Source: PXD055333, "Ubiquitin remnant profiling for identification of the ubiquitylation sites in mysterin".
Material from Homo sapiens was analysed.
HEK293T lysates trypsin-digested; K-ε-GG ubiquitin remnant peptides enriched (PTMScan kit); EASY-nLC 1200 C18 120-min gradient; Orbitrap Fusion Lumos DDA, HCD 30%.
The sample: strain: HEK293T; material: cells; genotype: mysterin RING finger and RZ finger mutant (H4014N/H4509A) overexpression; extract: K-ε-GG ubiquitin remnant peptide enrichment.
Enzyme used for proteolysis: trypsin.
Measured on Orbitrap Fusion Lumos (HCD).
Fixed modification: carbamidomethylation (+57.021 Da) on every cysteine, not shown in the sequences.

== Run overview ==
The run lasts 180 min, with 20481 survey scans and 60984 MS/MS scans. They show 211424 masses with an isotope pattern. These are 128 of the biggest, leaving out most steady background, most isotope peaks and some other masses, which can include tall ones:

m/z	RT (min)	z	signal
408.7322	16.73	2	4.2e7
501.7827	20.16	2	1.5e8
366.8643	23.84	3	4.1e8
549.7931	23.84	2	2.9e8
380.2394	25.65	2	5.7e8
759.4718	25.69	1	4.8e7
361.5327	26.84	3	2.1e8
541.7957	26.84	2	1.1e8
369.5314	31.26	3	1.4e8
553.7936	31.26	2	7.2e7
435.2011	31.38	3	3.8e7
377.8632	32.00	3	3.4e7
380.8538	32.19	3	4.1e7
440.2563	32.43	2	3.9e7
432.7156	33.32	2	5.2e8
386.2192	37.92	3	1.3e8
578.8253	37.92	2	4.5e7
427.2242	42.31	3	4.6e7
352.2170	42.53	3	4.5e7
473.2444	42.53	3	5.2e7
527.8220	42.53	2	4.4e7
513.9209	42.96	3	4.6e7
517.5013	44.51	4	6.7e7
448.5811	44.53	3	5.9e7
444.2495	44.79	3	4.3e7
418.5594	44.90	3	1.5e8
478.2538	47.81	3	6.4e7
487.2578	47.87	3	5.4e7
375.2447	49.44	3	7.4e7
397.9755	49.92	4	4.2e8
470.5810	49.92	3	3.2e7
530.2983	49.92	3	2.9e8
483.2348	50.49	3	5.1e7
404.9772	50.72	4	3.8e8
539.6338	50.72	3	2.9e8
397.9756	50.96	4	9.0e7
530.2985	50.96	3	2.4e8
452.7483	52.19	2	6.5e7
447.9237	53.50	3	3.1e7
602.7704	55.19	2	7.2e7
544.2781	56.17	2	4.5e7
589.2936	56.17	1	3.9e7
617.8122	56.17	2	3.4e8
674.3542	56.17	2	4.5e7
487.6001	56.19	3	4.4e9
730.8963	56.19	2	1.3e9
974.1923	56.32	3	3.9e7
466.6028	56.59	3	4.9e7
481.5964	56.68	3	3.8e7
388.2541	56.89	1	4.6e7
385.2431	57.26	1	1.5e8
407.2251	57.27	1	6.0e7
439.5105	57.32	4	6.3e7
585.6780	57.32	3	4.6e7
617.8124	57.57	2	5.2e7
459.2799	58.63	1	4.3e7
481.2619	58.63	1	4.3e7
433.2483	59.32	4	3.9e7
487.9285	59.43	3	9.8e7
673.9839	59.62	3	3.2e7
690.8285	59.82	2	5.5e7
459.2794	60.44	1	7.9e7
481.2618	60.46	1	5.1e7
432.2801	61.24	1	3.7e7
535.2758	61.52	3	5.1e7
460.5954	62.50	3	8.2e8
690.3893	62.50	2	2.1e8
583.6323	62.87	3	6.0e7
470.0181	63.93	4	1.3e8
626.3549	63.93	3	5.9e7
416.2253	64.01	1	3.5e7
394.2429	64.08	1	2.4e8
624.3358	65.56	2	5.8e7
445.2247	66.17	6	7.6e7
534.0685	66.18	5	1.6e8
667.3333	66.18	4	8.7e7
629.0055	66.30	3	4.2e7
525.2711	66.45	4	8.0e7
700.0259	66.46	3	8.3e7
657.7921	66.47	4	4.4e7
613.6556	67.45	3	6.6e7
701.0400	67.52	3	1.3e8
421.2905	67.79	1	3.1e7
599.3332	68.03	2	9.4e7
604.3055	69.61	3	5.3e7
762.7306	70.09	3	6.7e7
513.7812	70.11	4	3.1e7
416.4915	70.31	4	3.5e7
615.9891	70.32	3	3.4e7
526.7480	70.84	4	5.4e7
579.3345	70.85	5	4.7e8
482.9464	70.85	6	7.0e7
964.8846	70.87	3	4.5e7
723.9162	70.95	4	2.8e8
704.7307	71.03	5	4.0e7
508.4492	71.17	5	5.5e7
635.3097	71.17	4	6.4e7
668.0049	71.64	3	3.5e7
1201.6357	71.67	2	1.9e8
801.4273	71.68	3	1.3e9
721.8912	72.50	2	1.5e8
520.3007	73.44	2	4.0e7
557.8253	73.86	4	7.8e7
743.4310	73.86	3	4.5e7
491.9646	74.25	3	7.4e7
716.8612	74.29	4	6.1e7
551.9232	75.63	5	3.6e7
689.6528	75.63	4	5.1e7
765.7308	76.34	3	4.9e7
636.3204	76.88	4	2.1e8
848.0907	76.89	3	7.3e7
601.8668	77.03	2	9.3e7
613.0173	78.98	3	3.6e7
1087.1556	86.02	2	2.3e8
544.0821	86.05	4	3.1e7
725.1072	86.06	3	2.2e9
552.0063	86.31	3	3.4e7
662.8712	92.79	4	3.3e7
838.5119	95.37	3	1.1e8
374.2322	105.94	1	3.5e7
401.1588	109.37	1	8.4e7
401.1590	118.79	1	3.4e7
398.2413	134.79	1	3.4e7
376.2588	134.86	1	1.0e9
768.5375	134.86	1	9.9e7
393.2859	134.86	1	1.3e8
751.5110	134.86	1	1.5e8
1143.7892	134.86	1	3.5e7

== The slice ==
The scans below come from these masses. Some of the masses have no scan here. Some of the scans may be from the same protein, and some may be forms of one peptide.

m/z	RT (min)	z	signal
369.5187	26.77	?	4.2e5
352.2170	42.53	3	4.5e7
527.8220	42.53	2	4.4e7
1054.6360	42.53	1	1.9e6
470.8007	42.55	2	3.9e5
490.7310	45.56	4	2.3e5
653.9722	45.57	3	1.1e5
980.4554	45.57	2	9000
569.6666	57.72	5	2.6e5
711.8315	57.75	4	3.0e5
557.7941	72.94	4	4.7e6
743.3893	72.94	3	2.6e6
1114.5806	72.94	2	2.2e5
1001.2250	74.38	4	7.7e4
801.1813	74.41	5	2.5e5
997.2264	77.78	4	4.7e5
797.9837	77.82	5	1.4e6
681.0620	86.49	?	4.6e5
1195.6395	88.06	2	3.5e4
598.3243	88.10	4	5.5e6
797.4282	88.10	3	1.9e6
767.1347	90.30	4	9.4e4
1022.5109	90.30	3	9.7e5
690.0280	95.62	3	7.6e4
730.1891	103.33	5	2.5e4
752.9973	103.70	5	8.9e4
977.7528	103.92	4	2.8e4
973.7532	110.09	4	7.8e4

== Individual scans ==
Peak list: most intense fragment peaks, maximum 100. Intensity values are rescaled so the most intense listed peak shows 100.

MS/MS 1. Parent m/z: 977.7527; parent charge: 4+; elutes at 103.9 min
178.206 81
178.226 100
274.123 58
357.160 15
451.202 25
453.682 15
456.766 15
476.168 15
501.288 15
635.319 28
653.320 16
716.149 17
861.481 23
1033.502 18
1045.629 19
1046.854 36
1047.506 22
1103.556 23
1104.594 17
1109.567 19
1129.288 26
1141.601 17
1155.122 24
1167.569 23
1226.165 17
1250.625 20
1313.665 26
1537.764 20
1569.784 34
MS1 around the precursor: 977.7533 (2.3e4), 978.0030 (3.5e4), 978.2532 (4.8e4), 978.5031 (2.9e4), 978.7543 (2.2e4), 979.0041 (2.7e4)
Peak annotations:
451.202  y3
635.319  y5
861.481  y7
274.123  b2
First choice: LCLTLGIPQATDPDK(+114.04)TYELTTDNMLKILAIEM(+15.99)R (0.35) or LCLTLGIPQATDPDKTYELTTDNMLK(+114.04)ILAIEM(+15.99)R (0.25)
The peaks do not settle the modification site.
From: E3 ubiquitin-protein ligase RNF213 (RNF213, Q63HN8), if the peptide is right

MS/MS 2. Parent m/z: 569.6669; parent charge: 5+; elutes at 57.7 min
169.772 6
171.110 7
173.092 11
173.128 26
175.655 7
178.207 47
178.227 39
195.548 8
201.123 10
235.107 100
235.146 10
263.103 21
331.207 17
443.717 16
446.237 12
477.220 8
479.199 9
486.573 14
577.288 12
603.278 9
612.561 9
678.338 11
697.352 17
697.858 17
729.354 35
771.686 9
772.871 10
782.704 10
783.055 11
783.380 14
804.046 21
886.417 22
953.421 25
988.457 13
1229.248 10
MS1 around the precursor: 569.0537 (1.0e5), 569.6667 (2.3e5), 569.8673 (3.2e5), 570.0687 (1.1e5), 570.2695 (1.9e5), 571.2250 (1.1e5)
Peak annotations:
331.207  y3
446.237  y4
729.354  y12^2
486.573  y12^3
772.871  y13^2
988.457  y17^2
804.046  y21^3
263.103  b2
697.352  y12-CH4SO^2
235.107  a2
173.092  internal AT
173.128  internal SL-CO
201.123  internal SL
479.199  internal M(+15.99)VTM
697.858  y12-CH4SO^2+i
First choice: DFATPSLHTSDQSPGK(+114.04)HM(+15.99)VTMDGVR (0.90)
From: E3 ubiquitin-protein ligase RNF213 (RNF213, Q63HN8)

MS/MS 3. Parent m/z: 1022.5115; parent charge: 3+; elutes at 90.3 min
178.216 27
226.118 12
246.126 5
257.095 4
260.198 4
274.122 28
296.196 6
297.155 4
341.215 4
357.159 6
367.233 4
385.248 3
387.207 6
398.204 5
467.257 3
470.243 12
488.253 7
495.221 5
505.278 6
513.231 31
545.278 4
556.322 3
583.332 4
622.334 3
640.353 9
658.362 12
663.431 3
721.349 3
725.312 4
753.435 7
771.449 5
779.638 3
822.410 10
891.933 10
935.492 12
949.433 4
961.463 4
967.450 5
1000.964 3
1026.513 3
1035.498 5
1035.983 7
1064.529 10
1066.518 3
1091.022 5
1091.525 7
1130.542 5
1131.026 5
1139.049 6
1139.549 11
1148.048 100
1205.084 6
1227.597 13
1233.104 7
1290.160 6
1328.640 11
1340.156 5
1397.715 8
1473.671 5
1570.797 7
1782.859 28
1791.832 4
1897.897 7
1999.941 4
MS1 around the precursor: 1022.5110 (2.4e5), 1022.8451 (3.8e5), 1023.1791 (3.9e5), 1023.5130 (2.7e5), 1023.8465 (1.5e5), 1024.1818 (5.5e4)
Peak annotations:
260.198  y2
505.278  y4
721.349  y6
822.410  y7
935.492  y8
1064.529  y9
1227.597  y10
1328.640  y11
1570.797  y12
1782.859  y14
891.933  y14^2
1897.897  y15
949.433  y15^2
1035.498  y17^2
1148.048  y19^2
1233.104  y21^2
1340.156  y23^2
274.122  b2
387.207  b3
488.253  b4
658.362  b6
771.449  b7
1091.022  y18-NH3^2
1139.049  y19-H2O^2
1139.549  y19-NH3^2
470.243  b4-H2O
583.332  b5-H2O
640.353  b6-H2O
753.435  b7-H2O
246.126  a2
226.118  internal PQ
297.155  internal PQA
385.248  internal LTLG
398.204  internal PQAT
513.231  internal PQATD
1091.525  y18-NH3^2+i
First choice: LCLTLGIPQATDPDK(+114.04)TYELTTDNMLK (0.99)
From: E3 ubiquitin-protein ligase RNF213 (RNF213, Q63HN8)

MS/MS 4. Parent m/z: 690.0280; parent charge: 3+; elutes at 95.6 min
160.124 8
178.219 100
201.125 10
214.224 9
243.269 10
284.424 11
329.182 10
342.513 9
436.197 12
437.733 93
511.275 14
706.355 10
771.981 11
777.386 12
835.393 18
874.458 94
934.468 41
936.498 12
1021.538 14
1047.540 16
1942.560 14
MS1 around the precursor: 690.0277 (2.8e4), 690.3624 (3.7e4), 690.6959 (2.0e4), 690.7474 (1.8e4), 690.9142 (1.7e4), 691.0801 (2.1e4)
Peak annotations:
436.197  y3
874.458  y6
437.733  y6^2
1021.538  y7
511.275  y7^2
706.355  b6
934.468  b8
1047.540  b9
201.125  internal VT
First choice: VPQFSFLDIFPK(+114.04)VTCR (0.90)
From: E3 ubiquitin-protein ligase RNF213 (RNF213, Q63HN8)

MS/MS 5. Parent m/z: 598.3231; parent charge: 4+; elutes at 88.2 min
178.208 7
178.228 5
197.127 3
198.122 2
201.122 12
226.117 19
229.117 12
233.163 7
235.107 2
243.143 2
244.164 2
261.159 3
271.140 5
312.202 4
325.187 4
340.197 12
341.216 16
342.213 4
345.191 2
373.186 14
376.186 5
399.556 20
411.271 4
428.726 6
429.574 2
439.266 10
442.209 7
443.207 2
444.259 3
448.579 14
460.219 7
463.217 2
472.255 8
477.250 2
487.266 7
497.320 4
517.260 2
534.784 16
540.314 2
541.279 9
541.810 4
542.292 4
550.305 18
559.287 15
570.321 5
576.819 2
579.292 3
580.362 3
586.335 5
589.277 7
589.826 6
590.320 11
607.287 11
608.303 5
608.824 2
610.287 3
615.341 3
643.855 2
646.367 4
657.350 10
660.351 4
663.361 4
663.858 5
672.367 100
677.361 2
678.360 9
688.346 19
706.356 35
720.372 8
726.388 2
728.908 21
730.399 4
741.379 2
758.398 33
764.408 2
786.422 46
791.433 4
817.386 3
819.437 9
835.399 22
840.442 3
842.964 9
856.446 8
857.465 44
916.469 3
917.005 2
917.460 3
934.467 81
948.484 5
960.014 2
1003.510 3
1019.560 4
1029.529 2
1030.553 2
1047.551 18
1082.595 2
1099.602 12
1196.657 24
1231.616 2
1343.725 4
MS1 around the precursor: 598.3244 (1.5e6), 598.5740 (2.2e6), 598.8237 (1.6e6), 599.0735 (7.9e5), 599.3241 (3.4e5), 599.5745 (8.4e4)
Compared with scan 4, the neutral mass is about 322.20 Da heavier. Shared peaks include that scan's b6, b8 and b9. Shifted by that mass, divided by the ion's charge: scan 4's y3 to 758.398 (y6 here), y6 to 1196.657 (y9 here), y7 to 1343.725 (y10 here), y7^2 to 672.367 (y10^2 here).
Peak annotations:
244.164  y2
341.216  y3
497.320  y4
657.350  y5
758.398  y6
857.465  y7
1099.602  y8
550.305  y8^2
1196.657  y9
399.556  y9^3
1343.725  y10
672.367  y10^2
448.579  y10^3
728.908  y11^2
786.422  y12^2
842.964  y13^2
960.014  y15^2
764.408  y18^3
197.127  b2
325.187  b3
472.255  b4
559.287  b5
706.356  b6
819.437  b7
934.467  b8
1047.551  b9
840.442  y7-NH3
589.826  y9-H2O^2
590.320  y9-NH3^2
663.361  y10-H2O^2
663.858  y10-NH3^2
541.279  b5-H2O
688.346  b6-H2O
444.259  a4
678.360  a6
1019.560  a9
198.122  internal PQ-CO
201.122  internal VT
226.117  internal PQ
229.117  internal LD
233.163  internal FL-CO
235.107  internal FS
261.159  internal FL
312.202  internal PK(+114.04)-CO
340.197  internal PK(+114.04)
342.213  internal K(+114.04)V
373.186  internal PQF
376.186  internal FLD
439.266  internal PK(+114.04)V
460.219  internal PQFS
463.217  internal SFLD
487.266  internal FPK(+114.04)
540.314  internal PK(+114.04)VT
586.335  internal FPK(+114.04)V
607.287  internal PQFSF
720.372  internal PQFSFL
856.446  internal PK(+114.04)VTCR
First choice: VPQFSFLDIFPK(+114.04)VTCRPPK (0.99)
From: E3 ubiquitin-protein ligase RNF213 (RNF213, Q63HN8)

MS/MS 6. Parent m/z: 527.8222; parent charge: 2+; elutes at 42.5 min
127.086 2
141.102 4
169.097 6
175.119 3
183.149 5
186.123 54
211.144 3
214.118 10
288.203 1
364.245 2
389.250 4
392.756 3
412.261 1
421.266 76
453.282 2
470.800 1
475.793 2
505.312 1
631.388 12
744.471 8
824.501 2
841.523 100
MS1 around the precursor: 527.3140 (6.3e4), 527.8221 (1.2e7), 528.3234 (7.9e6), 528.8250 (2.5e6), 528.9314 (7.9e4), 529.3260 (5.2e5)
Peak annotations:
175.119  y1
288.203  y2
389.250  y3
631.388  y4
744.471  y5
841.523  y6
421.266  y6^2
470.800  y7^2
214.118  b2
824.501  y6-NH3
412.261  y6-H2O^2
186.123  a2
183.149  internal PL-CO
211.144  internal PL
453.282  internal PLK(+114.04)
First choice: NVPLK(+114.04)TIR (0.99)
From: E3 ubiquitin-protein ligase RNF213 (RNF213, Q63HN8)

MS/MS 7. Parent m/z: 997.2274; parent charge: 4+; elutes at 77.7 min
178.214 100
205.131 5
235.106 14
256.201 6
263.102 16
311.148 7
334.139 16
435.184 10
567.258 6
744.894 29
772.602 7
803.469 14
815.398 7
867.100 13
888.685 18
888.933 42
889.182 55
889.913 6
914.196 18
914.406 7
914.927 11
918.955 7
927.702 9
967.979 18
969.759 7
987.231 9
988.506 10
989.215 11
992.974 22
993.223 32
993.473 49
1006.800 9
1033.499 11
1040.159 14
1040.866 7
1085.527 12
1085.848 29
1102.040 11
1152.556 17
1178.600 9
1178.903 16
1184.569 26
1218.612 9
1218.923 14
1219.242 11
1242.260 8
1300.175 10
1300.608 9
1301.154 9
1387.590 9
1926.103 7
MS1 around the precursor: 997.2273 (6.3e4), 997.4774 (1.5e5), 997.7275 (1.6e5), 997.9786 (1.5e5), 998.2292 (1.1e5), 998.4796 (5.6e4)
Relative to scan 2, this peptide measures about 1141.58 Da heavier. Shared peaks include that scan's b2. Moved by the same mass, divided by the ion's charge: scan 2's y12^3 to 867.100 (y22^3 here), y21^3 to 1184.569 (y31^3 here).
Peak annotations:
803.469  y7
744.894  y13^2
967.979  y17^2
1033.499  y18^2
1102.040  y19^2
867.100  y22^3
1085.527  y28^3
1184.569  y31^3
263.102  b2
334.139  b3
435.184  b4
1387.590  b13
235.106  a2
992.974  precursor-NH3^4
993.223  precursor-NH3^4+i
993.473  precursor-NH3^4+2i
First choice: DFATPSLHTSDQSPGK(+114.04)HMVTMDGVREEDLAPFSLR (0.90)
From: E3 ubiquitin-protein ligase RNF213 (RNF213, Q63HN8)

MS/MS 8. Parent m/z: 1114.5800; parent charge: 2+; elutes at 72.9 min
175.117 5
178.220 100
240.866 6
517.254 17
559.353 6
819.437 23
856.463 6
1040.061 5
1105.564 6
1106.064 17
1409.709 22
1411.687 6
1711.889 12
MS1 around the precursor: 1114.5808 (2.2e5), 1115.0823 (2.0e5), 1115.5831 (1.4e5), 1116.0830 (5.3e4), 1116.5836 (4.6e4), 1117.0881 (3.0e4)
Peak annotations:
175.117  y1
559.353  y5
819.437  y7
1711.889  y14
856.463  y14^2
517.254  b4
1409.709  b11
1105.564  precursor-H2O^2
1106.064  precursor-NH3^2
First choice: VTCRPPK(+114.04)EVIDMELSALR (0.60)
From: E3 ubiquitin-protein ligase RNF213 (RNF213, Q63HN8), if the peptide is right

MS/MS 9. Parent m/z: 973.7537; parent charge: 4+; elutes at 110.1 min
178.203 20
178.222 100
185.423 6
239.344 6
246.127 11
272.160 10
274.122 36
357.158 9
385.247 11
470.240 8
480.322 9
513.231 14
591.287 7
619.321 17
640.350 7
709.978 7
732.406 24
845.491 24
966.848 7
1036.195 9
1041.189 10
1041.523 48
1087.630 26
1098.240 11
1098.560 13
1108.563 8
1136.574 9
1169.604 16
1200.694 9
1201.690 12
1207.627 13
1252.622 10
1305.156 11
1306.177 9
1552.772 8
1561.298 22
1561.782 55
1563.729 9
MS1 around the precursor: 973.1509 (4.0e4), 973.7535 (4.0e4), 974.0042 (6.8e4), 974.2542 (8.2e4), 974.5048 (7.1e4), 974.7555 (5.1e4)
Peak annotations:
619.321  y5
732.406  y6
845.491  y7
1087.630  y8
1041.189  y26^3
274.122  b2
1552.772  y26-NH3^2
470.240  b4-H2O
640.350  b6-H2O
246.127  a2
272.160  internal TLG
385.247  internal LTLG
513.231  internal PQATD
First choice: LCLTLGIPQATDPDKTYELTTDNMLK(+114.04)ILAIEMR (0.90)
From: E3 ubiquitin-protein ligase RNF213 (RNF213, Q63HN8)

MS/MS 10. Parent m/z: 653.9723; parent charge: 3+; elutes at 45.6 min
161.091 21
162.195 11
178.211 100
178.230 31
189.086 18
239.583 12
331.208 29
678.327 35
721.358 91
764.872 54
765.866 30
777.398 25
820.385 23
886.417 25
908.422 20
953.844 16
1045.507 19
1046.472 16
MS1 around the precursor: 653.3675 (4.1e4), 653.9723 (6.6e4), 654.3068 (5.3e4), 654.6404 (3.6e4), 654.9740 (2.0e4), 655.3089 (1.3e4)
Peak annotations:
331.208  y3
678.327  y6
777.398  y7
908.422  y8
1045.507  y9
721.358  y12^2
764.872  y13^2
886.417  y15^2
189.086  b2
820.385  y14-NH3^2
161.091  a2
First choice: TSDQSPGK(+114.04)HMVTMDGVR (0.99)
From: E3 ubiquitin-protein ligase RNF213 (RNF213, Q63HN8)

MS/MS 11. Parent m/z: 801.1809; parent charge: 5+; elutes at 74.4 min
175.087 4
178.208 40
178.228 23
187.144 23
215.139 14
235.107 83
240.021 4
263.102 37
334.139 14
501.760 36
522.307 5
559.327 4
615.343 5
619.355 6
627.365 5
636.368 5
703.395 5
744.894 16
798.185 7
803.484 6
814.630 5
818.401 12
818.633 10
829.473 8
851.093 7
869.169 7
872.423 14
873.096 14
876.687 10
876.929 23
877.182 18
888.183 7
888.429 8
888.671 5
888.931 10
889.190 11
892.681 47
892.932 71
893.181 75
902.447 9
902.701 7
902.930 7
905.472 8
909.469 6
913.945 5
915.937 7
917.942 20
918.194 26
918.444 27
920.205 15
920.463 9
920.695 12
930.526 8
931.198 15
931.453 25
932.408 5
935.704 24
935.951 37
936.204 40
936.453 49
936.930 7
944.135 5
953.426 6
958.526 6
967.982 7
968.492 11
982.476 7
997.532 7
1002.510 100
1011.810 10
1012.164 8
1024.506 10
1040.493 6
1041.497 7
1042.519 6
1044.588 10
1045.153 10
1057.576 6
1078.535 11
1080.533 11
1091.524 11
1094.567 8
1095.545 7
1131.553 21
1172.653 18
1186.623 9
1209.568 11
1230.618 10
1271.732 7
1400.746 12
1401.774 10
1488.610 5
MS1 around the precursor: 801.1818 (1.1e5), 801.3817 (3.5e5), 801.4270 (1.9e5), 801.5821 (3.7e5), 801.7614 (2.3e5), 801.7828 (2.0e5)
Against scan 7, the neutral mass is about 15.99 Da heavier. Recurring here: that scan's b2, b3, y7, y13^2 and y17^2. Moved by the same mass, divided by the ion's charge: scan 7's y18^2 to 1041.497, y22^3 to 872.423.
Peak annotations:
522.307  y4
619.355  y5
803.484  y7
744.894  y13^2
918.444  y16^2
967.982  y17^2
1041.497  y18^2
872.423  y22^3
944.135  y24^3
982.476  y25^3
1045.153  y27^3
263.102  b2
334.139  b3
235.107  a2
968.492  y17^2+i
First choice: DFATPSLHTSDQSPGK(+114.04)HM(+15.99)VTMDGVREEDLAPFSLR (0.90)
From: E3 ubiquitin-protein ligase RNF213 (RNF213, Q63HN8)

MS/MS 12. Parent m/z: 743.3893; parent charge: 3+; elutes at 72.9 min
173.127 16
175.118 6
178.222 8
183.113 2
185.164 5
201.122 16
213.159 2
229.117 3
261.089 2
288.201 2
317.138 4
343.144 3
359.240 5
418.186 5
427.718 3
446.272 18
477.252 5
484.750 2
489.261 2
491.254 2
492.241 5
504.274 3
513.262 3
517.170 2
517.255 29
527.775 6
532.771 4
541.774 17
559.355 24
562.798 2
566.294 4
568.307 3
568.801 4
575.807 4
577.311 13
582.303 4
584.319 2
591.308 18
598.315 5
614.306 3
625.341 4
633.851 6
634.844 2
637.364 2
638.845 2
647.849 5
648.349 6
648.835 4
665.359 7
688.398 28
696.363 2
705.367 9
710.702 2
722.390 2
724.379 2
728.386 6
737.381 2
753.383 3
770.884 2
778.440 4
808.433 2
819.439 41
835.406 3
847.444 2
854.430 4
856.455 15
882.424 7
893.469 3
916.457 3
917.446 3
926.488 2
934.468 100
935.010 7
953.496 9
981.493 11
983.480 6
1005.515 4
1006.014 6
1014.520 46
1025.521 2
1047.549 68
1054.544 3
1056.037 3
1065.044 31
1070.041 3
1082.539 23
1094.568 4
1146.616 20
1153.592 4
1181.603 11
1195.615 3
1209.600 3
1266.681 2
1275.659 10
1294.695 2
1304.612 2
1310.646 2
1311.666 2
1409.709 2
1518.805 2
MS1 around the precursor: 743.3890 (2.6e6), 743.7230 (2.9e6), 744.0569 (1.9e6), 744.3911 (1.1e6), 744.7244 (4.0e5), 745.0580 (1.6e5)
Peak annotations:
175.118  y1
288.201  y2
359.240  y3
446.272  y4
559.355  y5
688.398  y6
819.439  y7
934.468  y8
1047.549  y9
1146.616  y10
1275.659  y11
856.455  y14^2
1014.520  y16^2
1065.044  y17^2
201.122  b2
517.255  b4
614.306  b5
953.496  b7
477.252  b7^2
1082.539  b8
541.774  b8^2
1181.603  b9
591.308  b9^2
1294.695  b10
647.849  b10^2
1409.709  b11
705.367  b11^2
770.884  b12^2
835.406  b13^2
916.457  y8-H2O
917.446  y8-NH3
847.444  y14-H2O^2
1005.515  y16-H2O^2
1006.014  y16-NH3^2
1056.037  y17-H2O^2
183.113  b2-H2O
343.144  b3-H2O
532.771  b8-H2O^2
582.303  b9-H2O^2
638.845  b10-H2O^2
696.363  b11-H2O^2
173.127  a2
489.261  a4
1054.544  a8
737.381  precursor-H2O^3
185.164  internal VI-CO
213.159  internal VI
229.117  internal EV
261.089  internal ME
317.138  internal CR
418.186  internal TCR
566.294  internal PPK(+114.04)E
568.307  internal PK(+114.04)EV
665.359  internal PPK(+114.04)EV
778.440  internal PPK(+114.04)EVI
648.349  b10^2+i
First choice: VTCRPPK(+114.04)EVIDMELSALR (0.99)
From: E3 ubiquitin-protein ligase RNF213 (RNF213, Q63HN8)

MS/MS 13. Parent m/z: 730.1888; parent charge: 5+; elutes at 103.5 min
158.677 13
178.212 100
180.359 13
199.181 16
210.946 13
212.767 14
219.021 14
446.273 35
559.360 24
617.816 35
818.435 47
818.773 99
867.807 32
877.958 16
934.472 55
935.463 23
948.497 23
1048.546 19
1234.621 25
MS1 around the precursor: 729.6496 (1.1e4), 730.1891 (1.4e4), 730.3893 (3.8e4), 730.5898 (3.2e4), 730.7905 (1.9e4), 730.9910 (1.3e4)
Peak annotations:
446.273  y4
559.360  y5
818.435  y20^3
934.472  b8
948.497  y16-H2O^2
1048.546  y18-H2O^2
818.773  y20^3+i
First choice: VPQFSFLDIFPK(+114.04)VTCRPPKEVIDMELSALR (0.30) or VPQFSFLDIFPKVTCRPPK(+114.04)EVIDMELSALR (0.30)
The peaks do not settle the modification site.
From: E3 ubiquitin-protein ligase RNF213 (RNF213, Q63HN8), if the peptide is right

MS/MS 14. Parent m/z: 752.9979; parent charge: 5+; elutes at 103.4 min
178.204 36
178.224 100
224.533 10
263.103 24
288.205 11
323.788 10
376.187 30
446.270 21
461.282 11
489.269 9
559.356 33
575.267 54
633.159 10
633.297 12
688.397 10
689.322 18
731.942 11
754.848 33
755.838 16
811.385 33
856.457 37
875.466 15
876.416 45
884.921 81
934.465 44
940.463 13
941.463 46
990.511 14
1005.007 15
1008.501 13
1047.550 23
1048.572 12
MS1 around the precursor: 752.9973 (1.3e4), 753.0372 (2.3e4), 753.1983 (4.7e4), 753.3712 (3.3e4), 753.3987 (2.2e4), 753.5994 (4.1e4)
Peak annotations:
288.205  y2
446.270  y4
559.356  y5
688.397  y6
856.457  y14^2
934.465  b8
1047.550  b9
376.187  internal FLD
489.269  internal FLDI
First choice: VPQFSFLDIFPK(+114.04)VTCRPPK(+114.04)EVIDMELSALR (0.30)
From: E3 ubiquitin-protein ligase RNF213 (RNF213, Q63HN8), if the peptide is right

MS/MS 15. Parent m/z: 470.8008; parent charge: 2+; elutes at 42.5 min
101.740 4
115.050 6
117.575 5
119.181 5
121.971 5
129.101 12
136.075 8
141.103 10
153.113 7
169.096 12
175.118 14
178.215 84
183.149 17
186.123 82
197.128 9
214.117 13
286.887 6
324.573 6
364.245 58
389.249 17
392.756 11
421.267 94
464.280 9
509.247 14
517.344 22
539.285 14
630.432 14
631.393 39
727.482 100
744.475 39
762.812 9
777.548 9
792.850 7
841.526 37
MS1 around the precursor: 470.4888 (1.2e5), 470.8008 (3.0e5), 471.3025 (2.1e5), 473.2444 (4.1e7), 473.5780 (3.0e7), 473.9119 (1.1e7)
Against scan 6, the neutral mass is about 114.04 Da lighter. The peaks in common include that scan's b2, y1 and y3. Shifted by that mass, divided by the ion's charge: that scan's y4 to 517.344, y5 to 630.432, y6 to 727.482, y6^2 to 364.245.
Peak annotations:
175.118  y1
389.249  y3
517.344  y4
630.432  y5
727.482  y6
364.245  y6^2
214.117  b2
186.123  a2
197.128  internal VP
First choice: NVPLKTIR (0.90)
From: E3 ubiquitin-protein ligase RNF213 (RNF213, Q63HN8)

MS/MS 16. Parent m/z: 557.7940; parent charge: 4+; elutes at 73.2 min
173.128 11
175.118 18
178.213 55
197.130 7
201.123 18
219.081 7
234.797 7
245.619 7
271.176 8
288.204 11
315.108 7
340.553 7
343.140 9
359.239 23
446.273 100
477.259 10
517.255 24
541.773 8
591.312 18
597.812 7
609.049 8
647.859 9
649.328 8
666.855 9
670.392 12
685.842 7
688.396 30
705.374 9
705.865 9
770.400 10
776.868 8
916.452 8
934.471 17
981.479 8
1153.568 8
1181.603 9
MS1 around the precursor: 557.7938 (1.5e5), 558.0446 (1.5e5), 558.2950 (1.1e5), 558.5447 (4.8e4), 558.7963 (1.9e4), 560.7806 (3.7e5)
The same neutral mass as scan 12, in a different charge state and at about the same time. Recurring here: that scan's b10^2, b11^2, y1, y2, y3, y4, y6 and y8.
Peak annotations:
175.118  y1
288.204  y2
359.239  y3
446.273  y4
688.396  y6
934.471  y8
201.123  b2
517.255  b4
477.259  b7^2
541.773  b8^2
1181.603  b9
591.312  b9^2
647.859  b10^2
705.374  b11^2
271.176  y2-NH3
670.392  y6-H2O
916.452  y8-H2O
343.140  b3-H2O
173.128  a2
First choice: VTCRPPK(+114.04)EVIDMELSALR (0.99)
From: E3 ubiquitin-protein ligase RNF213 (RNF213, Q63HN8)

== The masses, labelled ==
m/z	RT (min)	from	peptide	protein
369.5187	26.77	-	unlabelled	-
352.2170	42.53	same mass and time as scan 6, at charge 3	NVPLK(+114.04)TIR	RNF213
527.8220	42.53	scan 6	NVPLK(+114.04)TIR	RNF213
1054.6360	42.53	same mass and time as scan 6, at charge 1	NVPLK(+114.04)TIR	RNF213
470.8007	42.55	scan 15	NVPLKTIR	RNF213
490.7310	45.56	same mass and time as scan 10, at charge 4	TSDQSPGK(+114.04)HMVTMDGVR	RNF213
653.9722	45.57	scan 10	TSDQSPGK(+114.04)HMVTMDGVR	RNF213
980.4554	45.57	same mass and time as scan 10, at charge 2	TSDQSPGK(+114.04)HMVTMDGVR	RNF213
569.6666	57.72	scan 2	DFATPSLHTSDQSPGK(+114.04)HM(+15.99)VTMDGVR	RNF213
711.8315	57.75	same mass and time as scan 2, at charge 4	DFATPSLHTSDQSPGK(+114.04)HM(+15.99)VTMDGVR	RNF213
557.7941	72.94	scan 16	VTCRPPK(+114.04)EVIDMELSALR	RNF213
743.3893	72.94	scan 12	VTCRPPK(+114.04)EVIDMELSALR	RNF213
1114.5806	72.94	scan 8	VTCRPPK(+114.04)EVIDMELSALR (uncertain)	RNF213, if the peptide is right
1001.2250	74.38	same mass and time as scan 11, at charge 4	DFATPSLHTSDQSPGK(+114.04)HM(+15.99)VTMDGVREEDLAPFSLR	RNF213
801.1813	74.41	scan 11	DFATPSLHTSDQSPGK(+114.04)HM(+15.99)VTMDGVREEDLAPFSLR	RNF213
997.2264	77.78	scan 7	DFATPSLHTSDQSPGK(+114.04)HMVTMDGVREEDLAPFSLR	RNF213
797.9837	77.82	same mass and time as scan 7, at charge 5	DFATPSLHTSDQSPGK(+114.04)HMVTMDGVREEDLAPFSLR	RNF213
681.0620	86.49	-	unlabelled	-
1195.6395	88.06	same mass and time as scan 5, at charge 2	VPQFSFLDIFPK(+114.04)VTCRPPK	RNF213
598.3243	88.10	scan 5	VPQFSFLDIFPK(+114.04)VTCRPPK	RNF213
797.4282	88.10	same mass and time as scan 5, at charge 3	VPQFSFLDIFPK(+114.04)VTCRPPK	RNF213
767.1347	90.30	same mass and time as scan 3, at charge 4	LCLTLGIPQATDPDK(+114.04)TYELTTDNMLK	RNF213
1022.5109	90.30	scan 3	LCLTLGIPQATDPDK(+114.04)TYELTTDNMLK	RNF213
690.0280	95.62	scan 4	VPQFSFLDIFPK(+114.04)VTCR	RNF213
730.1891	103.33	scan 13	VPQFSFLDIFPK(+114.04)VTCRPPKEVIDMELSALR (only a guess)	RNF213, if the peptide is right
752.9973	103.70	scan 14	VPQFSFLDIFPK(+114.04)VTCRPPK(+114.04)EVIDMELSALR (only a guess)	RNF213, if the peptide is right
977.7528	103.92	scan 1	LCLTLGIPQATDPDK(+114.04)TYELTTDNMLKILAIEM(+15.99)R (only a guess)	RNF213, if the peptide is right
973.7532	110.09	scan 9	LCLTLGIPQATDPDKTYELTTDNMLK(+114.04)ILAIEMR	RNF213

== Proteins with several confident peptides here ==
- Scans 2, 3, 4, 5, 6, 7, 9, 10, 11, 12, 15 and 16: 9 peptides of E3 ubiquitin-protein ligase RNF213 (RNF213, Q63HN8). These scans cover residues 2017-2024, 2118-2147, 2261-2295 and 2377-2409 of its 5207 residues. Scans 1, 8, 13 and 14 may belong here too.